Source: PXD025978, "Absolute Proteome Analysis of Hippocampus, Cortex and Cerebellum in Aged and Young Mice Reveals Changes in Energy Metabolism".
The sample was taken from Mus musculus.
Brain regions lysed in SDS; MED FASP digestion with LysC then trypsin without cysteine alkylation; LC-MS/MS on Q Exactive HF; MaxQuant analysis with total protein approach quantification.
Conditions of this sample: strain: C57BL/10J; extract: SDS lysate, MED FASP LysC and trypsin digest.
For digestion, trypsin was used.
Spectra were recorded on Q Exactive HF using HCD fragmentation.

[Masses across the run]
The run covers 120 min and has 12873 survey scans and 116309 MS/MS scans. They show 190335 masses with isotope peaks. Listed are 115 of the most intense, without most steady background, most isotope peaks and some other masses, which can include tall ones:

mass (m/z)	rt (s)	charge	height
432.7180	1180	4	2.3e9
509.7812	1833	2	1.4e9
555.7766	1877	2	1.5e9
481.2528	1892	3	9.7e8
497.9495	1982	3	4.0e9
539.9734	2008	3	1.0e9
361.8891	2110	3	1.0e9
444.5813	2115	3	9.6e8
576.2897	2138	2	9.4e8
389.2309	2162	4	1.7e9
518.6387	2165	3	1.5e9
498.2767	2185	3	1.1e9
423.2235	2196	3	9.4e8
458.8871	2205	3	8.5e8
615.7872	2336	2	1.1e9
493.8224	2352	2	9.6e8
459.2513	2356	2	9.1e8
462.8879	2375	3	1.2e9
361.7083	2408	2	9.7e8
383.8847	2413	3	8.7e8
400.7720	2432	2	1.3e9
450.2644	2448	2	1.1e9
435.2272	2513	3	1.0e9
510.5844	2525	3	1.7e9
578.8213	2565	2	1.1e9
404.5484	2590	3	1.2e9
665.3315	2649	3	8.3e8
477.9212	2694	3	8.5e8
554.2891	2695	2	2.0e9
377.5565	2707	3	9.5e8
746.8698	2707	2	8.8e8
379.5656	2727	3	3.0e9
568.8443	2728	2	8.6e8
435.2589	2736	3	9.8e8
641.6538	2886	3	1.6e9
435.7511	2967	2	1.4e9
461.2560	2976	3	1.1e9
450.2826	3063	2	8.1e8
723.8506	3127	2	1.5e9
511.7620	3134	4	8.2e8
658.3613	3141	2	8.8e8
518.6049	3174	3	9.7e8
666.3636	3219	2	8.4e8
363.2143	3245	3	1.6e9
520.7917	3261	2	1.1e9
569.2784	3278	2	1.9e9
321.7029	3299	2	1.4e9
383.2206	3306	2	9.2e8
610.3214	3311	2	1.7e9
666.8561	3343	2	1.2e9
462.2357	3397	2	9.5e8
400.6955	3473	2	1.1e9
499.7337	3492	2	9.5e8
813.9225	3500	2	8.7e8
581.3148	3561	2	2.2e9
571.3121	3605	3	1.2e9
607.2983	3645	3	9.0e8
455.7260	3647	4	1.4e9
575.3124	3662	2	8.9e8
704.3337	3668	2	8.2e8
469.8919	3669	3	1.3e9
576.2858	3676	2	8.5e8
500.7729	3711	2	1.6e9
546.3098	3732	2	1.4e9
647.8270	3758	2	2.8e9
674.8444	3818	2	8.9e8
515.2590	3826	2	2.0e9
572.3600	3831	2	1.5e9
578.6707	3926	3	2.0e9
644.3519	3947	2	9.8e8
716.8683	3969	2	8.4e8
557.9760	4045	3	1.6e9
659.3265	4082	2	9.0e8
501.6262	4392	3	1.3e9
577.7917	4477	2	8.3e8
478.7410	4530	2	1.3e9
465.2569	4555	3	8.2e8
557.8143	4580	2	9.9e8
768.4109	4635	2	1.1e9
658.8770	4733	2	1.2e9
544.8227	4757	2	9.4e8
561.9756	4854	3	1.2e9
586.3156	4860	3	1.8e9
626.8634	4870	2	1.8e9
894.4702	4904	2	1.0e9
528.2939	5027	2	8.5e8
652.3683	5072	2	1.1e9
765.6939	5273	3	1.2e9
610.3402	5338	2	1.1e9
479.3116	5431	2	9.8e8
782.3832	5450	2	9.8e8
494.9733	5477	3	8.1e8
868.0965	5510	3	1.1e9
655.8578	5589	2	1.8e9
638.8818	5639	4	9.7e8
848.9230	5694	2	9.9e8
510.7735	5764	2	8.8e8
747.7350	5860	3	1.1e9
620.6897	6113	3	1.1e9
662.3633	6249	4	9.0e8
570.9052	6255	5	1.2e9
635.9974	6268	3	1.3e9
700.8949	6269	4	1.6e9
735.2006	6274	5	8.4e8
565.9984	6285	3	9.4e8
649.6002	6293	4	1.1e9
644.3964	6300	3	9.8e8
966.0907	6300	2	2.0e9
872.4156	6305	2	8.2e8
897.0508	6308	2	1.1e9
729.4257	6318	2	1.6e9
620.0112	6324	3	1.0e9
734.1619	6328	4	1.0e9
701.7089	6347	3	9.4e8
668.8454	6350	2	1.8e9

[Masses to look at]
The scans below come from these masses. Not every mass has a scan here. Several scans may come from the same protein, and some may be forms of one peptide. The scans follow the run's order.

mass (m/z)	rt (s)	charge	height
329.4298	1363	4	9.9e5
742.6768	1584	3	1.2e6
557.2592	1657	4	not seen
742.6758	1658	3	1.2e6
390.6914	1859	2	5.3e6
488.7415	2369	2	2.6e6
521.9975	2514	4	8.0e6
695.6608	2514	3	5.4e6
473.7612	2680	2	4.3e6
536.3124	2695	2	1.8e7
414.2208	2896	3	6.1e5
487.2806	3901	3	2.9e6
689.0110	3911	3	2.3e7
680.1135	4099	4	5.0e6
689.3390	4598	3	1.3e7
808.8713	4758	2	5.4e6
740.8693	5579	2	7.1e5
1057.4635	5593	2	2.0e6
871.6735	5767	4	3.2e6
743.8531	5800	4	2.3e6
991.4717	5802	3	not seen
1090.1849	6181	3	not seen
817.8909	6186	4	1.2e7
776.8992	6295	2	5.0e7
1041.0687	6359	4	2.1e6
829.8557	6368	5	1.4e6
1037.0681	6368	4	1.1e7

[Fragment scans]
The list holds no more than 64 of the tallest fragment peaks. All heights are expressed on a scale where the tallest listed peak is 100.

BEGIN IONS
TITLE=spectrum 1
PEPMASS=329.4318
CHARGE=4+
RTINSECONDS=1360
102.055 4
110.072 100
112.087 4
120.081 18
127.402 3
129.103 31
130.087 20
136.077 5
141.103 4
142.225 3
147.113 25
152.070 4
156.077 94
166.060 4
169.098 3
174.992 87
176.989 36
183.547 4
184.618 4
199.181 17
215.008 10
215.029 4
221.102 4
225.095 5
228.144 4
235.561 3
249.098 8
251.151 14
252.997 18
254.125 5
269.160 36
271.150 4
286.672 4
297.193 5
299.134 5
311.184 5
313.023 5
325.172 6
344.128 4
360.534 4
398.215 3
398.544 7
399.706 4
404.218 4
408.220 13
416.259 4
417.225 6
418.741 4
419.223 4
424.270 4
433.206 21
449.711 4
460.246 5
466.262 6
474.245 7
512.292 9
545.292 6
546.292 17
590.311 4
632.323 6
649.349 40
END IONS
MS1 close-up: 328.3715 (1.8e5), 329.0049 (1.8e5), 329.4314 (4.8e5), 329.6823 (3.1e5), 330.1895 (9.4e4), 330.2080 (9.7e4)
Explained peaks: immonium H 110.072; immonium R-NH3 112.087; b2^2 136.077; y1 156.077; y3^2 184.618; y2-H2O 251.151; b2-NH3 254.125; y2 269.160; b2 271.150; int(PSN) 299.134; prec-NH3^4 325.172; b7-H2O^2 408.220; b7^2 417.225; b8^2 474.245; b4 512.292; b5-NH3 632.323; b5 649.349
Likeliest peptide: NRIQHPSNVLH (prob. 99%)

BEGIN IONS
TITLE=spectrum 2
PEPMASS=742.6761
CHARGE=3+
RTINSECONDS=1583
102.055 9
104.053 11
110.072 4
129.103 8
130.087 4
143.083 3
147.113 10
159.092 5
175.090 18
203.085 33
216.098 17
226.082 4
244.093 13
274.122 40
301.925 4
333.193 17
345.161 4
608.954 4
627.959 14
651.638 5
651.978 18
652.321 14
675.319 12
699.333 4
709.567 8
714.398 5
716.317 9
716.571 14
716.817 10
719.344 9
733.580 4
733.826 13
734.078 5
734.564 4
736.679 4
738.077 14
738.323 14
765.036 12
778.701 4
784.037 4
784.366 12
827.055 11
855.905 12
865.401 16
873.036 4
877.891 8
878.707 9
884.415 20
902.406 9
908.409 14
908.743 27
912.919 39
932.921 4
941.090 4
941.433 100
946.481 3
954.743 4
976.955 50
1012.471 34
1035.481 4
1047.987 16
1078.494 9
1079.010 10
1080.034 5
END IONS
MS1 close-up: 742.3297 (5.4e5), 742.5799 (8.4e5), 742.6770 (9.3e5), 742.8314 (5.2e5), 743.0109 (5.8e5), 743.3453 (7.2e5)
Explained peaks: immonium E 102.055; immonium M 104.053; y1-H2O 129.103; y1-NH3 130.087; int(AA) 143.083; y1 147.113; a2 175.090; b2 203.085; int(EGG-H2O) 226.082; int(EGG) 244.093; b3 274.122; b4 345.161; y22^3 651.638; y23^3 675.319; y7 714.398; prec-H2O^3 736.679; y18^2 855.905; y19^2 884.415; y20^2 912.919; y21-NH3^2 932.921; y21^2 941.433; y22^2 976.955; y23^2 1012.471; y24^2 1047.987
Likeliest peptide: MAAAGGGGGGGRYYGGGN(+0.98)EGGRAPK (prob. 75%) / none of these (prob. 25%)

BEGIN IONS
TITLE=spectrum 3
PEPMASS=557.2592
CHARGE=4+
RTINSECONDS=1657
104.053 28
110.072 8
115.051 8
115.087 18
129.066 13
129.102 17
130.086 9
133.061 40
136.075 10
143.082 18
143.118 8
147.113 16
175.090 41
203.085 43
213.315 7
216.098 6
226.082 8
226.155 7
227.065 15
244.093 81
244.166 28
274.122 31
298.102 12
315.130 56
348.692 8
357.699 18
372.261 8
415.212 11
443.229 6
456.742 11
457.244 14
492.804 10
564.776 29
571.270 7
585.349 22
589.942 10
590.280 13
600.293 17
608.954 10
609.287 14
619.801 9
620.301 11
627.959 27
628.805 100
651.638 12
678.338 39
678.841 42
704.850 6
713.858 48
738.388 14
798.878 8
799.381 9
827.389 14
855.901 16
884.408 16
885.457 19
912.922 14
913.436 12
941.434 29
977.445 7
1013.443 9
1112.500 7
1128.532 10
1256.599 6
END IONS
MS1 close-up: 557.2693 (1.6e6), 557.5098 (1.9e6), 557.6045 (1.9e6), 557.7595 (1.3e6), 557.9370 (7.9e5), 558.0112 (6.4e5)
Explained peaks: immonium M 104.053; y1-H2O 129.102; y1-NH3 130.086; immonium Y 136.075; y1 147.113; a2 175.090; b2 203.085; int(EGG-H2O) 226.082; y2-H2O 226.155; int(EGG) 244.093; y2 244.166; b3 274.122; y7-H2O^2 348.692; y7^2 357.699; y8^2 415.212; y6 585.349; y19^3 589.942; y19^3 isotope 590.280; y20^3 608.954; y20^3 isotope 609.287; y21^3 627.959; y22^3 651.638; y16^2 798.878; y16^2 isotope 799.381; y17^2 827.389; y18^2 855.901; y19^2 884.408; y20^2 912.922; y21^2 941.434
Likeliest peptide: MAAAGGGGGGGRYYGGGN(+0.98)EGGRAPK (prob. 35%) / none of these (prob. 65%)

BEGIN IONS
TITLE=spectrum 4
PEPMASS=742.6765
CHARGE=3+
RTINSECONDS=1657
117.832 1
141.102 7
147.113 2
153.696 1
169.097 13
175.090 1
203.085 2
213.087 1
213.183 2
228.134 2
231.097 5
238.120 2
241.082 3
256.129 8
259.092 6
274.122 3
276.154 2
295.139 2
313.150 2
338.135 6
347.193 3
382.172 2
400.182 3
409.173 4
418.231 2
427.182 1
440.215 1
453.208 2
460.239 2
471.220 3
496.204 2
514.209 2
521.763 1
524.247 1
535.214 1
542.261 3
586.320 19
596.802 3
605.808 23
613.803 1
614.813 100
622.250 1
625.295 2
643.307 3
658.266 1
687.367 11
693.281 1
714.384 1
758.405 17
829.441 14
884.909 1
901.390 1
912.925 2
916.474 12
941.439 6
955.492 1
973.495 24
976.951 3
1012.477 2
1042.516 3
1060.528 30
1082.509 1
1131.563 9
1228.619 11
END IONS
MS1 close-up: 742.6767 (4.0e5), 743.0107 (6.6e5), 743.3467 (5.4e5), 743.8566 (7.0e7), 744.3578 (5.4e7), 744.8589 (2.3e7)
Explained peaks: y1 147.113; a2 175.090; b2 203.085; b3 274.122; y7 714.384; y20^2 912.925; y21^2 941.439; y22^2 976.951; y23^2 1012.477
Likeliest peptide: MAAAGGGGGGGRYYGGGN(+0.98)EGGRAPK (prob. 30%) / MAAAGGGGGGGR(+0.98)YYGGGNEGGRAPK (prob. 5%) / none of these (prob. 65%)
Too few site-determining ions to place the modification firmly.

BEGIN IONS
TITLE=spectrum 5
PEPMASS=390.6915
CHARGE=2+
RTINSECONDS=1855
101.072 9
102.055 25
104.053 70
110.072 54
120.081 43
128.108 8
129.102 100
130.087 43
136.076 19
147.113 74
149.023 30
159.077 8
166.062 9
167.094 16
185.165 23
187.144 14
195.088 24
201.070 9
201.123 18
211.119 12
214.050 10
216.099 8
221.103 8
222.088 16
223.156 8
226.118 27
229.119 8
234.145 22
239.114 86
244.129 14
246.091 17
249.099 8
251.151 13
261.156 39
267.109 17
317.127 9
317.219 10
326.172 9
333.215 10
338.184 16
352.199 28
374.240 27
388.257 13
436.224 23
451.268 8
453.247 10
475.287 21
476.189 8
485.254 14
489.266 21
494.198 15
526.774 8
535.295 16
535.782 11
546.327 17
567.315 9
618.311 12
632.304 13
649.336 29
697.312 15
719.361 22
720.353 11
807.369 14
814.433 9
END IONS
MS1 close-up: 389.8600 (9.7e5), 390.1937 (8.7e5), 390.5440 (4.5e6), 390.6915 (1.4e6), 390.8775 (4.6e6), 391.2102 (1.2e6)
Explained peaks: immonium M 104.053; y1-H2O 129.102; y1-NH3 130.087; y1 147.113; y2 234.145; b2 246.091; int(NVC) 317.127; y3 333.215; y4 436.224; y5 535.295; y6-NH3 632.304; y6 649.336
Likeliest peptide: MNVCVSK (prob. 99%)
Looks chimeric with: VTHLTEDLNK (3+, m/z 390.54): b2 201.123; y2 261.156; b3 338.184; y3 374.240; b4 451.268; y4 489.266; y5 618.311; y6 719.361

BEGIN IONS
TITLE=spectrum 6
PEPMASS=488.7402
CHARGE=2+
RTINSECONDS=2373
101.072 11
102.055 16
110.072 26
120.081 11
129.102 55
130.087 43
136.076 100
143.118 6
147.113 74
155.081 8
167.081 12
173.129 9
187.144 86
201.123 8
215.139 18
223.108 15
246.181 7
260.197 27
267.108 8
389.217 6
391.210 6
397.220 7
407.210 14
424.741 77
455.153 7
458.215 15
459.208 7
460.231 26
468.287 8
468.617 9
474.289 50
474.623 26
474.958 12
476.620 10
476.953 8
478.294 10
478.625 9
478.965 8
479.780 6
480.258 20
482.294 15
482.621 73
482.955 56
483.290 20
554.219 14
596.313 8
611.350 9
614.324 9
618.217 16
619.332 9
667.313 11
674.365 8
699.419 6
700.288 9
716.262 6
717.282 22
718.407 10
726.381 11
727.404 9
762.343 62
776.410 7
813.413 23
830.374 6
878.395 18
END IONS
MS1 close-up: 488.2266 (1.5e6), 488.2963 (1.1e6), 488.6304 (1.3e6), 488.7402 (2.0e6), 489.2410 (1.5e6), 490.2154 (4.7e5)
Explained peaks: immonium E 102.055; y1-H2O 129.102; y1-NH3 130.087; y1 147.113; a2 187.144; b2 215.139; y7 762.343; b8 830.374
Likeliest peptide: TLGGEGWEK (prob. 90%)

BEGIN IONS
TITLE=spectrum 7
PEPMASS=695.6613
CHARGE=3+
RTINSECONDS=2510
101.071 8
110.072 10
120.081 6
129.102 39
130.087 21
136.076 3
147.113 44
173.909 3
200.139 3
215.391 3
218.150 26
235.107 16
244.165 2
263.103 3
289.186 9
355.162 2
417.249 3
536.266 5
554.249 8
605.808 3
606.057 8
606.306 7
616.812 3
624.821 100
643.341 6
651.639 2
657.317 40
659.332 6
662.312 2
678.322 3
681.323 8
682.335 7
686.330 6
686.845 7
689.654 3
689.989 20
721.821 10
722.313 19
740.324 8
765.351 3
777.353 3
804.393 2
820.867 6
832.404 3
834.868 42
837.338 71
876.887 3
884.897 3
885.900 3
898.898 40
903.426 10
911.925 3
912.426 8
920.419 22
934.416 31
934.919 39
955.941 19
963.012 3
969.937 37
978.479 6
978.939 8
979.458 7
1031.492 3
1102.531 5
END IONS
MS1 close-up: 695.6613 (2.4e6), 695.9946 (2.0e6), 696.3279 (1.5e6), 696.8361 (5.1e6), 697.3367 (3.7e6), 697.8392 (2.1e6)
Explained peaks: immonium Q 101.071; immonium F 120.081; y1-H2O 129.102; y1-NH3 130.087; y1 147.113; y2-H2O 200.139; y2 218.150; a2 235.107; b2 263.103; y3 289.186; int(PEQ) 355.162; y4 417.249; b9^2 554.249; y11^2 624.821; y6 643.341; y17^3 657.317; y12^2 682.335; prec-H2O^3 689.654; prec-NH3^3 689.989; b12^2 721.821; b6 722.313; b14^2 834.868; b7 837.338; b15^2 898.898; y16-NH3^2 903.426; b16^2 934.416; b16^2 isotope 934.919; b17^2 969.937
Likeliest peptide: DFSESRN(+0.98)NRFSTPEQAAK (prob. 95%)

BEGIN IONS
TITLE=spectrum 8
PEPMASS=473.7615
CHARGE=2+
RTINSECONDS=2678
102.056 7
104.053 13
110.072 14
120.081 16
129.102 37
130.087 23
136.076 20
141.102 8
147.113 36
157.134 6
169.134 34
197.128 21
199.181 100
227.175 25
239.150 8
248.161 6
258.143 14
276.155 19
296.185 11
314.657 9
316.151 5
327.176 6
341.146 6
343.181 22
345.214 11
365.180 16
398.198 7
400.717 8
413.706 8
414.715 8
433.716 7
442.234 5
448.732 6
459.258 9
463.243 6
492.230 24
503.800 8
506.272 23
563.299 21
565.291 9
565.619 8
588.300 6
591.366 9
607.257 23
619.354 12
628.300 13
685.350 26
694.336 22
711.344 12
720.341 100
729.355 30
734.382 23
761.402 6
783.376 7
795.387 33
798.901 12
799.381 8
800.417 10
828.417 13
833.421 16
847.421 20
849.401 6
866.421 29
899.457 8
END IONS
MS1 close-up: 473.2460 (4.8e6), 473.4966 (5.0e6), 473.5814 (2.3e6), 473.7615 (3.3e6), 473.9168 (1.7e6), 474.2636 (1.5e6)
Explained peaks: immonium E 102.056; y1-H2O 129.102; y1-NH3 130.087; y1 147.113; a2 199.181; b2 227.175; y2-H2O 258.143; y2 276.155; int(LDS) 316.151; y4 492.230; y5 607.257; y6 720.341; y7 833.421
Likeliest peptide: LILDSEEK (prob. 99%)
Looks chimeric with: VPPATRSDTVATMMREK (4+, m/z 473.25): b2 197.128; y4 563.299; y5 694.336; y6 795.387; y7 866.421

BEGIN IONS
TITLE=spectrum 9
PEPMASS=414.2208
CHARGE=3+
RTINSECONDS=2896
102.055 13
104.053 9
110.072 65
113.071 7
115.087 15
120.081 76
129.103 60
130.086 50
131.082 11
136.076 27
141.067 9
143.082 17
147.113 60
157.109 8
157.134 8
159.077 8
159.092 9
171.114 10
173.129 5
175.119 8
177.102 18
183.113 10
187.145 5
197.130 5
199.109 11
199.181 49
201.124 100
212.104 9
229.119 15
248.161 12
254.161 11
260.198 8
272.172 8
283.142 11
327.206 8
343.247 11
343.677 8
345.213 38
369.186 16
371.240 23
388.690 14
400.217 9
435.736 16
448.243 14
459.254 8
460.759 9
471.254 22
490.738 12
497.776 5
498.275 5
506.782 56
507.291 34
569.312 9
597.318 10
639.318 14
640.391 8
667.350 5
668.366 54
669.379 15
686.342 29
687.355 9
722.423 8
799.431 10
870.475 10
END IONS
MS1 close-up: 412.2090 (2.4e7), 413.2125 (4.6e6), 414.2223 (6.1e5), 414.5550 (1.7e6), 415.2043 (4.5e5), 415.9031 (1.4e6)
Explained peaks: immonium M 104.053; immonium H 110.072; y1-H2O 129.103; y1-NH3 130.086; y1 147.113; a2 201.124; b2 229.119; int(LAAA) 327.206; y5^2 343.677; y6^2 400.217; y7^2 435.736; y8^2 471.254; y5 686.342; y6 799.431
Likeliest peptide: DLAAAIHRMDK (prob. 99%)

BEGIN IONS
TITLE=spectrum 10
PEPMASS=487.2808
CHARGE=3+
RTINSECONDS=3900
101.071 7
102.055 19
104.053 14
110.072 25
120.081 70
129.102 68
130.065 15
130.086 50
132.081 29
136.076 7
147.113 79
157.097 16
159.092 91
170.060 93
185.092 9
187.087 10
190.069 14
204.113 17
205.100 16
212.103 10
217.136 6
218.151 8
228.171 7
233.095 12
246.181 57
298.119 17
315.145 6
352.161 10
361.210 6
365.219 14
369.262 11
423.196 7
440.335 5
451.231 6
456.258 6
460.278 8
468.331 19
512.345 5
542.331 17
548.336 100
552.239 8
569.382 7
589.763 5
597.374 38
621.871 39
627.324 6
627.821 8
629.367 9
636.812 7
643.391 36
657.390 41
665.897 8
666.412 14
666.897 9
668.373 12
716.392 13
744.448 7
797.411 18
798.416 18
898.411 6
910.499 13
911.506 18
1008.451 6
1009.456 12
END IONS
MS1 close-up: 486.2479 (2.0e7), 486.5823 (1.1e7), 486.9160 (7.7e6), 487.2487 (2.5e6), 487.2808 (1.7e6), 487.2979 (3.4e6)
Explained peaks: immonium E 102.055; immonium F 120.081; y1-H2O 129.102; y1-NH3 130.086; y1 147.113; y2 218.151; b3 369.262; a4 440.335; b4 468.331; y5 542.331; a5 569.382; b5 597.374; y6 629.367; y7 716.392; b6 744.448
Likeliest peptide: RIVVEFSSPNIAK (prob. 99%)

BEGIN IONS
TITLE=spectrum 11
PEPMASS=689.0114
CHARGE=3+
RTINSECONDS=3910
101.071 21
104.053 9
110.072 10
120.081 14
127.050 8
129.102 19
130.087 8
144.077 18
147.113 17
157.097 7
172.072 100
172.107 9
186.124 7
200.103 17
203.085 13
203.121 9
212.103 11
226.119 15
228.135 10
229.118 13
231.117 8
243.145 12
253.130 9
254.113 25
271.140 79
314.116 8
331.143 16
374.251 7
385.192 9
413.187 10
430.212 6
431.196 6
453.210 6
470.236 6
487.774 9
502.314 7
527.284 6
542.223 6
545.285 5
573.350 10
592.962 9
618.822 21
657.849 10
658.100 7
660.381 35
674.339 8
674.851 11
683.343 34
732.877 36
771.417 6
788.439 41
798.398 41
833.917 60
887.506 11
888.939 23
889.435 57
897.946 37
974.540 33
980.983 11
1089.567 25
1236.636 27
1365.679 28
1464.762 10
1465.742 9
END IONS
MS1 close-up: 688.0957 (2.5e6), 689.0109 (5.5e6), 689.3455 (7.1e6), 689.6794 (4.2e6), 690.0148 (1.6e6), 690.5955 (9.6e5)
Explained peaks: immonium Q 101.071; immonium M 104.053; immonium F 120.081; y1-H2O 129.102; y1-NH3 130.087; a2 144.077; y1 147.113; int(GV) 157.097; b2 172.072; int(QA-CO) 172.107; int(QA) 200.103; int(AM) 203.085; int(MV-CO) 203.121; int(VQ) 228.135; int(VE) 229.118; int(MV) 231.117; a3 243.145; b3-H2O 253.130; b3-NH3 254.113; b3 271.140; int(QAM) 331.143; y3 374.251; int(VQAM) 430.212; int(AMVE) 431.196; b5-NH3 453.210; b5 470.236; y9^2 487.774; y4 502.314; y10^2 545.285; y5 573.350; y11^2 618.822; y6 660.381; y12-H2O^2 674.339; y12^2 683.343; y13^2 732.877; y7-NH3 771.417; y7 788.439; y14^2 798.398; y15^2 833.917; y8 887.506; y16-H2O^2 888.939; y16-NH3^2 889.435; y16^2 897.946; y9 974.540; y10 1089.567; y11 1236.636; y12 1365.679
Likeliest peptide: NGVQAMVEFDSVQSAQRAK (prob. 99%)

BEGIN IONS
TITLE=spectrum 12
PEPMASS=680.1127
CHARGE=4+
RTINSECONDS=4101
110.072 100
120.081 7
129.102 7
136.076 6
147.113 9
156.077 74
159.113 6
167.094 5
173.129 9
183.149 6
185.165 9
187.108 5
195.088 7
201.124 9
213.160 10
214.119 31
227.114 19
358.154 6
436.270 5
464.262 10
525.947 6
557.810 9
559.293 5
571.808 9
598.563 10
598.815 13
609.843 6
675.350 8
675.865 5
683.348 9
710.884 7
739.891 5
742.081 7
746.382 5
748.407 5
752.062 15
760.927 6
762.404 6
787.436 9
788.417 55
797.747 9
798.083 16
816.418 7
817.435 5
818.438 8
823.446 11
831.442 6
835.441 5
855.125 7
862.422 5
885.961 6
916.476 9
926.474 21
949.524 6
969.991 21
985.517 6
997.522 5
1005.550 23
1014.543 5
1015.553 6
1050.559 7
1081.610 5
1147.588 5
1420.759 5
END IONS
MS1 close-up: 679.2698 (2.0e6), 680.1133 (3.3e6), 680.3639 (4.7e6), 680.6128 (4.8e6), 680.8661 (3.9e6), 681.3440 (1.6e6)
Explained peaks: no assignments
Likeliest peptide: no reliable match

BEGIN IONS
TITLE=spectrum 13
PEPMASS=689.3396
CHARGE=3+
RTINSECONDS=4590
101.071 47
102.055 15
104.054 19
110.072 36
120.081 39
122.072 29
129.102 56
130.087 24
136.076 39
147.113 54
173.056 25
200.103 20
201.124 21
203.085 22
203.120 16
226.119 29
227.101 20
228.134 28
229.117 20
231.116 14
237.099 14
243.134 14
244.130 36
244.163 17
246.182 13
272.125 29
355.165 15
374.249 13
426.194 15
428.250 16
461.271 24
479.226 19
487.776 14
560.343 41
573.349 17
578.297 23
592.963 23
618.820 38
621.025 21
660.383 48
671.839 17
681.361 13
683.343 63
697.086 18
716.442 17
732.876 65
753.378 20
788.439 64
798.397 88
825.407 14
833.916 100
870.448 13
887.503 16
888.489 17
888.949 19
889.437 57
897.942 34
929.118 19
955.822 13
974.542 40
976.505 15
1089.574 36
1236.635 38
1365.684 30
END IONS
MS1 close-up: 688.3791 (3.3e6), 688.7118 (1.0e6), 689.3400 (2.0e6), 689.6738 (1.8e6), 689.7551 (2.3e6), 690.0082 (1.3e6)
Against scan 11, this peptide measures about 0.98 Da heavier. Shared peaks include that scan's y11, y11^2, y12, y12^2, y13^2, y14^2, y15^2 and y16^2. Moved by the same mass: that scan's b2 to 173.056, b3 to 272.125.
Explained peaks: immonium Q 101.071; immonium E 102.055; immonium M 104.054; immonium F 120.081; y1-H2O 129.102; y1-NH3 130.087; y1 147.113; b2 173.056; int(QA) 200.103; y2-NH3 201.124; int(AM) 203.085; int(MV-CO) 203.120; int(VQ) 228.134; int(VE) 229.117; int(MV) 231.116; a3 244.130; b3 272.125; y3 374.249; y9^2 487.776; y5 573.349; y11^2 618.820; y6 660.383; y12^2 683.343; y13^2 732.876; y7 788.439; y14^2 798.397; y15-NH3^2 825.407; y15^2 833.916; y8 887.503; y16-H2O^2 888.949; y16-NH3^2 889.437; y16^2 897.942; y9 974.542; y10 1089.574; y11 1236.635; y12 1365.684
Likeliest peptide: N(+0.98)GVQAMVEFDSVQSAQRAK (prob. 98%)

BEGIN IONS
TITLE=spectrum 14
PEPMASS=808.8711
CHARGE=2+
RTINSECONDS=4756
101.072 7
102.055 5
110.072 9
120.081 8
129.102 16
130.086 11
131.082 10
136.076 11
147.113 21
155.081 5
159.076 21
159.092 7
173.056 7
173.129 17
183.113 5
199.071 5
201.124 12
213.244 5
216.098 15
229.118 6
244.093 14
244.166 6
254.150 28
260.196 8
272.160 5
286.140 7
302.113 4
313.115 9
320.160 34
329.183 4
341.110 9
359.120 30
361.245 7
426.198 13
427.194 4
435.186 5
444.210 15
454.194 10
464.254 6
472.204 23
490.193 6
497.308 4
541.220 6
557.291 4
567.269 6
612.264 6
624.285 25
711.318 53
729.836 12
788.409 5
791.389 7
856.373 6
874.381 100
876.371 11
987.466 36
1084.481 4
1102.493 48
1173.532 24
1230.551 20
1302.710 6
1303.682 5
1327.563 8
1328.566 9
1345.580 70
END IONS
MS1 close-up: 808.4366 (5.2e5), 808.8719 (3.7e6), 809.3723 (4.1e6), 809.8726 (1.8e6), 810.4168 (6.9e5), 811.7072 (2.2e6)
Explained peaks: y1-H2O 129.102; y1-NH3 130.086; a2 131.082; immonium Y 136.076; y1 147.113; b2 159.076; int(N(+0.98)G) 173.056; int(SL-CO) 173.129; int(SL-H2O) 183.113; int(SL) 201.124; int(LN(+0.98)) 229.118; int(N(+0.98)GA) 244.093; a3 244.166; b3-H2O 254.150; y2 260.196; b3 272.160; int(LN(+0.98)G) 286.140; int(N(+0.98)GAD) 359.120; y3 361.245; b5-H2O 426.198; b5 444.210; y4 464.254; y5 567.269; b7-H2O 612.264; y6 624.285; y7 711.318; y14^2 729.836; y8-H2O 856.373; y8 874.381; y9 987.466; y10-H2O 1084.481; y10 1102.493; y11 1173.532; y12 1230.551; y13-H2O 1327.563; y13-H2O isotope 1328.566; y13 1345.580
Likeliest peptide: ASLN(+0.98)GADIYSGCCTLK (prob. 99%)

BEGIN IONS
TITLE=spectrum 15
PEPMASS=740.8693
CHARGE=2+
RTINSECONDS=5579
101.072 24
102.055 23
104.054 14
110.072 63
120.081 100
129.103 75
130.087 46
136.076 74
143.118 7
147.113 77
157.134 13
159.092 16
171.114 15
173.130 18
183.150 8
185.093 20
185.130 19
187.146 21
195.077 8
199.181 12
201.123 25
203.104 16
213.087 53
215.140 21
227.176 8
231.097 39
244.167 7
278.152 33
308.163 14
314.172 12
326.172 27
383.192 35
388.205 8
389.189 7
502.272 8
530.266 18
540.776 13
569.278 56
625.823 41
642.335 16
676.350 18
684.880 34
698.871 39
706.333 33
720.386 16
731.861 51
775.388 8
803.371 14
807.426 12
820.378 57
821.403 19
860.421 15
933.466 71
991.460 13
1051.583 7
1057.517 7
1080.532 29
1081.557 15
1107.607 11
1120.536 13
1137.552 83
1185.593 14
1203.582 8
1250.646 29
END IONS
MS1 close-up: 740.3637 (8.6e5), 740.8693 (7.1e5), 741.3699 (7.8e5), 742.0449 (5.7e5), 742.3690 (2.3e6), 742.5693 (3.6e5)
Explained peaks: immonium Q 101.072; a1 102.055; immonium M 104.054; immonium H 110.072; immonium F 120.081; y1-H2O 129.103; y1-NH3 130.087; immonium Y 136.076; int(LG-CO) 143.118; y1 147.113; int(LG) 171.114; int(TL-CO) 187.146; a2 203.104; b2-H2O 213.087; int(TL) 215.140; b2 231.097; y2 278.152; b3-H2O 326.172; b4-H2O 383.192; y3-H2O 388.205; y3-NH3 389.189; b5-H2O 530.266; y8^2 540.776; y4 569.278; y10^2 625.823; y11^2 676.350; y5 706.333; prec-H2O^2 731.861; b7 775.388; y6 820.378; y7 933.466; b9-H2O 1057.517; y8 1080.532; y9-NH3 1120.536; y9 1137.552; b10 1203.582; y10 1250.646
Likeliest peptide: ETLGFLNHYQMK (prob. 99%)

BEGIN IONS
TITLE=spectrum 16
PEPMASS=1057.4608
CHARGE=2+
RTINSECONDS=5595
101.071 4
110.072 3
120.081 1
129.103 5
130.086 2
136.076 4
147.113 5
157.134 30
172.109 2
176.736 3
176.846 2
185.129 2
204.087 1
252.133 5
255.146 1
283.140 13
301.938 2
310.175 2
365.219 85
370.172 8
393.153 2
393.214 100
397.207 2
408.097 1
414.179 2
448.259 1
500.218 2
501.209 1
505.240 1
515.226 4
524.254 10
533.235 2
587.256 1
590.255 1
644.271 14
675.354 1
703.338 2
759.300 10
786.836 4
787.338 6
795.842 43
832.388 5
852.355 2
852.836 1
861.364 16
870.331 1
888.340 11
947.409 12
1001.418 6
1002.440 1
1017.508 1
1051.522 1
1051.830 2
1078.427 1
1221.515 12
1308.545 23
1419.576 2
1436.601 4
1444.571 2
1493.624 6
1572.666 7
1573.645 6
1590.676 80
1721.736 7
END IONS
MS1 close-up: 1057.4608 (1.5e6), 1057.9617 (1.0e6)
Explained peaks: immonium Q 101.071; y1-H2O 129.103; y1-NH3 130.086; immonium Y 136.076; y1 147.113; int(AI-CO) 157.134; int(AI) 185.129; a3 252.133; int(PGQ) 283.140; y2 310.175; a4 365.219; int(PGQS) 370.172; b4 393.214; y3 397.207; int(MPGQ) 414.179; y4 500.218; b5 524.254; int(PGQSY) 533.235; y5 587.256; int(PGQSYG) 590.255; y6 644.271; y7 759.300; y15-H2O^2 786.836; y15-H2O^2 isotope 787.338; y15^2 795.842; y16-H2O^2 852.355; y16^2 861.364; y8-H2O 870.331; y8 888.340; y9 1001.418; y11 1221.515; y12 1308.545; y13-NH3 1419.576; y13 1436.601; y14 1493.624; y15-H2O 1572.666; y15-NH3 1573.645; y15 1590.676
Likeliest peptide: (-17.03)-QPAIMPGQSYGLEDGSCSYK (prob. 90%)

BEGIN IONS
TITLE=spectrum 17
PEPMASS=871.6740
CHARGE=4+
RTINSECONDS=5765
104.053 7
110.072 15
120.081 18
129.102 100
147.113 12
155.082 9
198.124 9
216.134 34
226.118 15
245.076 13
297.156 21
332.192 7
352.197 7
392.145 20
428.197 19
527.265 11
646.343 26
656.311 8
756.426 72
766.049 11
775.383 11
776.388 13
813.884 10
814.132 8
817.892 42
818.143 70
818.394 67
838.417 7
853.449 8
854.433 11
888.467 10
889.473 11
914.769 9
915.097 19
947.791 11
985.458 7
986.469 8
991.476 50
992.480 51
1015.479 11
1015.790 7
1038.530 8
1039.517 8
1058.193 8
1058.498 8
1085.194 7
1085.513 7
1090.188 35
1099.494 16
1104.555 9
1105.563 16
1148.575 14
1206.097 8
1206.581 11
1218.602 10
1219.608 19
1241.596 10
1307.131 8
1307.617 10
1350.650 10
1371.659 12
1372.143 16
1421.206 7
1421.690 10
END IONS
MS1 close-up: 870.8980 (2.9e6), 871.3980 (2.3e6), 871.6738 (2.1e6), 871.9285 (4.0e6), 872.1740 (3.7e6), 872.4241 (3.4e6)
Explained peaks: immonium M 104.053; immonium H 110.072; immonium F 120.081; y1-H2O 129.102; y1 147.113; b2-H2O 198.124; b2 216.134; int(PGA) 226.118; int(PGAA) 297.156; y3 332.192; b4-H2O 352.197; int(PGAAM) 428.197; int(PGAAMV) 527.265; y20^3 766.049; y30^4 817.892; y30^4 isotope 818.143; y30^4 2nd isotope 818.394; y24^3 914.769; y24^3 isotope 915.097; y25^3 947.791; y8 985.458; y8 isotope 986.469; y26^3 991.476; y18^2 1038.530; y30^3 1090.188; y9 1099.494; y20^2 1148.575; y21^2 1206.097; y22^2 1241.596; b25^2 1307.131; y24^2 1371.659
Likeliest peptide: SKPGAAMVEMADGYAVDRAITHLNNNFMFGQK (prob. 90%)
Looks chimeric with: EDFMNICIEPDTVSK (2+, m/z 870.90): b2 245.076; b3 392.145; y6 646.343; y7 775.383; y8 888.467; y11 1218.602

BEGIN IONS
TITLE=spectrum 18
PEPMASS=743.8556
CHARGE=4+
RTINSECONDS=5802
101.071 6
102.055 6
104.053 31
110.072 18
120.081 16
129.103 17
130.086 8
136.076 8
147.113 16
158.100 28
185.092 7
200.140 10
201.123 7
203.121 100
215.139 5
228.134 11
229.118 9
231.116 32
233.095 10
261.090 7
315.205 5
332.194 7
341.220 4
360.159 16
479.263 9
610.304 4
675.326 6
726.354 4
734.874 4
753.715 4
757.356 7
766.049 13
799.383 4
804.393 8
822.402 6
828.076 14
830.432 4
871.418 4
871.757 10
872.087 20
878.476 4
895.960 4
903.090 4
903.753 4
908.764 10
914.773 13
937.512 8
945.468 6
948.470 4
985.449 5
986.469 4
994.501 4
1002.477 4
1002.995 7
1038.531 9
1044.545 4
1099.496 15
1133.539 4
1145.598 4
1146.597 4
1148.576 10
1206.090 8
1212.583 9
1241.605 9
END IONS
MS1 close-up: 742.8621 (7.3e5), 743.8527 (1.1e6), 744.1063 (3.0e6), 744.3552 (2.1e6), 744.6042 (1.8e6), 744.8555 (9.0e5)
Compared with scan 17, the neutral mass is about 511.27 Da lighter. The peaks in common include scan 17's y8, y9, y18^2, y20^2, y20^3, y21^2, y22^2 and y24^3.
Explained peaks: immonium Q 101.071; immonium E 102.055; immonium M 104.053; immonium H 110.072; immonium F 120.081; y1-H2O 129.103; y1-NH3 130.086; immonium Y 136.076; y1 147.113; int(LN-CO) 200.140; int(VE-CO) 201.123; a2 203.121; int(IT) 215.139; int(LN) 228.134; int(VE) 229.118; b2 231.116; int(EM-CO) 233.095; int(EM) 261.090; y3 332.194; b3 360.159; y4 479.263; y5 610.304; y11^2 675.326; y20^3 766.049; y21^3 804.393; y22^3 828.076; y7 871.418; y23^3 871.757; y23^3 isotope 872.087; y15^2 895.960; y24^3 914.773; y8 985.449; y17-NH3^2 994.501; y17^2 1002.995; y18^2 1038.531; y9 1099.496; y20^2 1148.576; y21^2 1206.090; y10 1212.583; y22^2 1241.605
Likeliest peptide: MVEMADGYAVDRAITHLNNNFMFGQK (prob. 99%)

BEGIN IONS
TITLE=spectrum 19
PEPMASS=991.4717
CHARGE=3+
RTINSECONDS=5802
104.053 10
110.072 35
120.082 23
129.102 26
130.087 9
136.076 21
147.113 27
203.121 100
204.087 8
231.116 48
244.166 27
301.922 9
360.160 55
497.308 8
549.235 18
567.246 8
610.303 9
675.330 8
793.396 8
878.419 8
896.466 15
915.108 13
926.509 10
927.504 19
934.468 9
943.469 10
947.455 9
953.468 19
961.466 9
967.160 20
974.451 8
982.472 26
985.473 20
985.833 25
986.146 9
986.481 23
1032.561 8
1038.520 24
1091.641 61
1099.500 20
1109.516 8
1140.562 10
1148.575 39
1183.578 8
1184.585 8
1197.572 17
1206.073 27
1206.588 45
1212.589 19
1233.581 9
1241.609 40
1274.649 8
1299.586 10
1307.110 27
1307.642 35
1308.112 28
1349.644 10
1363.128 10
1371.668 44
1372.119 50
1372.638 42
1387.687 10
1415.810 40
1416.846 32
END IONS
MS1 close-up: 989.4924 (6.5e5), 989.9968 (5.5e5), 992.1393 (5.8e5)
Same neutral mass as scan 18, at another charge and at about the same time. Shared peaks include scan 18's y5, y9, y10, y11^2, y18^2, y20^2, y21^2 and y22^2.
Explained peaks: immonium M 104.053; immonium H 110.072; immonium F 120.082; y1-H2O 129.102; y1-NH3 130.087; immonium Y 136.076; y1 147.113; a2 203.121; b2 231.116; b3 360.160; y5 610.303; y11^2 675.330; y16^2 953.468; y8 985.473; y8 isotope 986.481; y18^2 1038.520; y9 1099.500; y20^2 1148.575; y21-NH3^2 1197.572; y21^2 1206.073; y10 1212.589; y22^2 1241.609; y23^2 1307.110; y11 1349.644; y24-NH3^2 1363.128; y24^2 1371.668
Likeliest peptide: MVEMADGYAVDRAITHLNNNFMFGQK (prob. 99%)

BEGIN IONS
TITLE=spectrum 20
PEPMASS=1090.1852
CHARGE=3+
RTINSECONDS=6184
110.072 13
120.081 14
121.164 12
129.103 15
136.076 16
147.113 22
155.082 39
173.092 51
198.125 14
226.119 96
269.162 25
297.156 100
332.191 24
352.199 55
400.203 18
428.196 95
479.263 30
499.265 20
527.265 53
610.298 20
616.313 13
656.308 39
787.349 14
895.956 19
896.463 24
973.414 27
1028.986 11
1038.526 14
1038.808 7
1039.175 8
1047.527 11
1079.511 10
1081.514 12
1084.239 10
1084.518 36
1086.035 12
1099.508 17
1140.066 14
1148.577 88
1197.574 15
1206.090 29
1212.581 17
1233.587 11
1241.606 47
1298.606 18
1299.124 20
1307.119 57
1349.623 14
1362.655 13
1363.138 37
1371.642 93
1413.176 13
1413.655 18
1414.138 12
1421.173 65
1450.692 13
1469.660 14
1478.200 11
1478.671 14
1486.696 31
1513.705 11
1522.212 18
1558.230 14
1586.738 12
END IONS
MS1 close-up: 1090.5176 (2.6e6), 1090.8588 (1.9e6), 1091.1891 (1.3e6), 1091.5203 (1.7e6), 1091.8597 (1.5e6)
Compared with scan 17, this peptide measures about 215.13 Da lighter. Shared peaks include that scan's y1, y3, y9, y18^2, y20^2, y21^2, y22^2 and y24^2.
Explained peaks: immonium H 110.072; immonium F 120.081; y1-H2O 129.103; immonium Y 136.076; y1 147.113; b2 155.082; a3 198.125; b3 226.119; a4 269.162; b4 297.156; y3 332.191; int(ITH) 352.199; a5 400.203; b5 428.196; y4 479.263; b6 527.265; y5 610.298; b7 656.308; b8 787.349; y15^2 895.956; y15^2 isotope 896.463; b10 973.414; b20^2 1028.986; y18^2 1038.526; prec-NH3^3 1084.518; y9 1099.508; y20-NH3^2 1140.066; y20^2 1148.577; y21-NH3^2 1197.574; y21^2 1206.090; y10 1212.581; y22^2 1241.606; y23-NH3^2 1298.606; y23^2 1307.119; y11 1349.623; y24-H2O^2 1362.655; y24-NH3^2 1363.138; y24^2 1371.642; y25^2 1421.173; y12 1450.692; y26-NH3^2 1478.200; y26^2 1486.696; y27-NH3^2 1513.705; y27^2 1522.212
Likeliest peptide: PGAAMVEMADGYAVDRAITHLNNNFMFGQK (prob. 99%)

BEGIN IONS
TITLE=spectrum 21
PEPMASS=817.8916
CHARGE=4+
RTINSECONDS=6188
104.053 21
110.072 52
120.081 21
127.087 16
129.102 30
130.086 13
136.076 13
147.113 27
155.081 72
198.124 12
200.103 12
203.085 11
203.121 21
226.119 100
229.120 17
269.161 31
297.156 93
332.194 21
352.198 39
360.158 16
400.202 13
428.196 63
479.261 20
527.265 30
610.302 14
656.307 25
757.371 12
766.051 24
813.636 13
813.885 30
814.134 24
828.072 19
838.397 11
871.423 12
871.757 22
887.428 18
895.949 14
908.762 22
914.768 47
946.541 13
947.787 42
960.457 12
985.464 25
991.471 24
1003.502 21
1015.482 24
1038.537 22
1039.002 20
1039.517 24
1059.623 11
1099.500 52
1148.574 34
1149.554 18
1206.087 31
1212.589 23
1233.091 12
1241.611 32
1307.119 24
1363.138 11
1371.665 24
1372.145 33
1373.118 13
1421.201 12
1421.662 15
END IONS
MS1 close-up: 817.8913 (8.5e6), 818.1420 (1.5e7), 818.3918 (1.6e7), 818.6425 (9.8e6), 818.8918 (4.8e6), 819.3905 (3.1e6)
Same neutral mass as scan 20, at another charge and at about the same time. Recurring here: that scan's y15^2, y18^2, y20^2, y21^2, y22^2, y23^2, y24^2 and y25^2.
Explained peaks: immonium M 104.053; immonium H 110.072; immonium F 120.081; a2 127.087; y1-H2O 129.102; y1-NH3 130.086; immonium Y 136.076; y1 147.113; b2 155.081; a3 198.124; int(GAA) 200.103; int(AM) 203.085; b3 226.119; int(VE) 229.120; a4 269.161; b4 297.156; y3 332.194; int(ITH) 352.198; int(MVE) 360.158; a5 400.202; b5 428.196; y4 479.261; b6 527.265; y5 610.302; b7 656.307; y6 757.371; y20^3 766.051; prec-NH3^4 813.636; prec-NH3^4 isotope 813.885; prec-NH3^4 2nd isotope 814.134; y22^3 828.072; y7 871.423; y23^3 871.757; y15^2 895.949; y24^3 914.768; y25^3 947.787; b19^2 960.457; y8 985.464; y26^3 991.471; y18^2 1038.537; y9 1099.500; y20^2 1148.574; y21^2 1206.087; y10 1212.589; y22-NH3^2 1233.091; y22^2 1241.611; y23^2 1307.119; y24-NH3^2 1363.138; y24^2 1371.665; y25^2 1421.201
Likeliest peptide: PGAAMVEMADGYAVDRAITHLNNNFMFGQK (prob. 99%)

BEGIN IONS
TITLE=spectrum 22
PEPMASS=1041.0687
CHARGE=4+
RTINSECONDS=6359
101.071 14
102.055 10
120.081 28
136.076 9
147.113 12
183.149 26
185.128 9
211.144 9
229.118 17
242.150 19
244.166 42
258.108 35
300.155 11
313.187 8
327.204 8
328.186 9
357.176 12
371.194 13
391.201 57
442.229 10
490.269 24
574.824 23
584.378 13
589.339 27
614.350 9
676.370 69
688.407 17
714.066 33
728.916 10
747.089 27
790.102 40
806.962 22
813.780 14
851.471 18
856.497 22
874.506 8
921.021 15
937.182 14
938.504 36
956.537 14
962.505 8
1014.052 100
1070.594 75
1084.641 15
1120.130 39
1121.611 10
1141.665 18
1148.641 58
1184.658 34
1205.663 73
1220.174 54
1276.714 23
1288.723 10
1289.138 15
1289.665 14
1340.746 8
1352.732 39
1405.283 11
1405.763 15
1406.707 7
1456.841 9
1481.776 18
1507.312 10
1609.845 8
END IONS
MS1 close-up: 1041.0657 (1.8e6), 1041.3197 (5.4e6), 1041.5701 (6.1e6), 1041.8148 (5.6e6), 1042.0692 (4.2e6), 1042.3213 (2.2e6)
Explained peaks: immonium Q 101.071; immonium E 102.055; immonium F 120.081; immonium Y 136.076; y1 147.113; int(PI-CO) 183.149; int(AL) 185.128; int(PI) 211.144; int(ID) 229.118; a3 242.150; y2 244.166; int(QE) 258.108; int(VEA) 300.155; int(ALQ) 313.187; y3-CH4SO 327.204; int(VVE) 328.186; b4 357.176; int(LQE) 371.194; y3 391.201; int(EALQ) 442.229; y4 490.269; y10^2 574.824; y5 589.339; b18^3 614.350; b20^3 676.370; y6 688.407; b21^3 714.066; b14^2 728.916; b22^3 747.089; b23^3 790.102; b16^2 806.962; b24^3 813.780; y7 851.471; b17^2 856.497; y8-CH4SO 874.506; b18^2 921.021; b27^3 937.182; y8 938.504; b19^2 956.537; b20^2 1014.052; b21^2 1070.594; y10-CH4SO 1084.641; b22^2 1120.130; y11-CH4SO 1141.665; y10 1148.641; b23^2 1184.658; y11 1205.663; b24^2 1220.174; b25^2 1276.714; b26^2 1340.746; y12 1352.732; b14 1456.841; y13 1481.776; b29^2 1507.312; y14 1609.845
Likeliest peptide: TPASPVVHIRGLIDGVVEADLVEALQEFGPISYVVVM(+15.99)PK (prob. 99%)

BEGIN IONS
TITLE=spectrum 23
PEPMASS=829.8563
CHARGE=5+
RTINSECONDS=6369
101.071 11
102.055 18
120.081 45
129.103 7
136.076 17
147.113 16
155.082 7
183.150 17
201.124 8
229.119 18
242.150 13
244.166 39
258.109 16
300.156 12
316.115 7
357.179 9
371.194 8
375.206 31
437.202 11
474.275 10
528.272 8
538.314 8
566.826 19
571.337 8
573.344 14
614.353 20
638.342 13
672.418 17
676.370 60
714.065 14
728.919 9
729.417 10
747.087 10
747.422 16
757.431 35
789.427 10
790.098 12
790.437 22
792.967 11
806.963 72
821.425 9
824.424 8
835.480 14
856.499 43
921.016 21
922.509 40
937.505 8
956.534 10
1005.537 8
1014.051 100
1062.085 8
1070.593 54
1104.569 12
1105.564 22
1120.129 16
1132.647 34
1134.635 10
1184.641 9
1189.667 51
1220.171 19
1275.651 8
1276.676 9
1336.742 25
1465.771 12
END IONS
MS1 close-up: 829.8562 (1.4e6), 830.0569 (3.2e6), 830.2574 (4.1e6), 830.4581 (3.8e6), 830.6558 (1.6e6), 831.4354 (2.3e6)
Relative to scan 22, this peptide measures about 16.00 Da lighter. Recurring here: scan 22's b21^3, b22^2, b22^3, b23^2, b23^3, b24^2, y1 and y2. Moved by the same mass: scan 22's y3 to 375.206, y4 to 474.275, y5 to 573.344, y6 to 672.418, y7 to 835.480.
Explained peaks: immonium Q 101.071; immonium E 102.055; immonium F 120.081; y1-H2O 129.103; immonium Y 136.076; y1 147.113; int(GP) 155.082; int(IS) 201.124; int(ID) 229.119; a3 242.150; y2 244.166; int(QE) 258.109; int(VEA) 300.156; int(EAD) 316.115; b4 357.179; int(LQE) 371.194; y3 375.206; y4 474.275; b16^3 538.314; y10^2 566.826; b17^3 571.337; y5 573.344; b18^3 614.353; y6 672.418; b20^3 676.370; b21^3 714.065; b14^2 728.919; b14^2 isotope 729.417; b22^3 747.087; b22^3 isotope 747.422; b15^2 757.431; b8 789.427; b23^3 790.098; b23^3 isotope 790.437; b16^2 806.963; y7 835.480; b17^2 856.499; b18^2 921.016; y8 922.509; b19^2 956.534; b20-NH3^2 1005.537; b20^2 1014.051; b21-NH3^2 1062.085; b21^2 1070.593; b22^2 1120.129; y10 1132.647; b23^2 1184.641; y11 1189.667; b24^2 1220.171; y12 1336.742; y13 1465.771
Likeliest peptide: TPASPVVHIRGLIDGVVEADLVEALQEFGPISYVVVMPK (prob. 99%)

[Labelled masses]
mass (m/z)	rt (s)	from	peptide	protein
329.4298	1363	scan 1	NRIQHPSNVLH	Hnrnpl
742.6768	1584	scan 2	MAAAGGGGGGGRYYGGGN(+0.98)EGGRAPK (uncertain)	Hnrnpl, if the peptide is right
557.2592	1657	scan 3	MAAAGGGGGGGRYYGGGN(+0.98)EGGRAPK (only a guess)	Hnrnpl, if the peptide is right
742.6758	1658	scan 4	MAAAGGGGGGGRYYGGGN(+0.98)EGGRAPK (only a guess)	Hnrnpl, if the peptide is right
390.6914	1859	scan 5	MNVCVSK	Hnrnpl
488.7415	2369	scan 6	TLGGEGWEK	Flad1
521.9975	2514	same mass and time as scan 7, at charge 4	DFSESRN(+0.98)NRFSTPEQAAK	Hnrnpl
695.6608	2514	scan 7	DFSESRN(+0.98)NRFSTPEQAAK	Hnrnpl
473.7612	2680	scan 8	LILDSEEK	Flad1
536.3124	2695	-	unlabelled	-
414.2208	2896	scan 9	DLAAAIHRMDK	Rars2
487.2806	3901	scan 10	RIVVEFSSPNIAK	Rars2
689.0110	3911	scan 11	NGVQAMVEFDSVQSAQRAK	Hnrnpl
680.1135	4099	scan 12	unlabelled	-
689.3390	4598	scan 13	N(+0.98)GVQAMVEFDSVQSAQRAK	Hnrnpl
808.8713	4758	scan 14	ASLN(+0.98)GADIYSGCCTLK	Hnrnpl
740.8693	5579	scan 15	ETLGFLNHYQMK	Hnrnpl
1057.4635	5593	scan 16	(-17.03)-QPAIMPGQSYGLEDGSCSYK	Hnrnpl
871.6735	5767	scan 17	SKPGAAMVEMADGYAVDRAITHLNNNFMFGQK	Hnrnpl
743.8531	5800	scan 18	MVEMADGYAVDRAITHLNNNFMFGQK	Hnrnpl
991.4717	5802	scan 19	MVEMADGYAVDRAITHLNNNFMFGQK	Hnrnpl
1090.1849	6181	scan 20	PGAAMVEMADGYAVDRAITHLNNNFMFGQK	Hnrnpl
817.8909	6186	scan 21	PGAAMVEMADGYAVDRAITHLNNNFMFGQK	Hnrnpl
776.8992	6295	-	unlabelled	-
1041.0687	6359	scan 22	TPASPVVHIRGLIDGVVEADLVEALQEFGPISYVVVM(+15.99)PK	Hnrnpl
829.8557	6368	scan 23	TPASPVVHIRGLIDGVVEADLVEALQEFGPISYVVVMPK	Hnrnpl
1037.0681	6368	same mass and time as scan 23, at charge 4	TPASPVVHIRGLIDGVVEADLVEALQEFGPISYVVVMPK	Hnrnpl

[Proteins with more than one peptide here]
- Scans 1, 5, 7, 11, 13, 14, 15, 16, 17, 18, 19, 20, 21, 22 and 23: 11 peptides of Heterogeneous nuclear ribonucleoprotein L (Hnrnpl, Q8R081). These scans cover residues 95-133, 227-261, 414-501 and 554-565 of its 586 residues. Scans 2, 3 and 4 may belong here too.
- Scans 6 and 8: 2 peptides of FAD synthase (Flad1, Q8R123). These scans cover residues 116-124 and 230-237 of its 492 residues.
- Scans 9 and 10: 2 peptides of Probable arginine--tRNA ligase, mitochondrial (Rars2, Q3U186). These scans cover residues 126-138 and 326-336 of its 578 residues.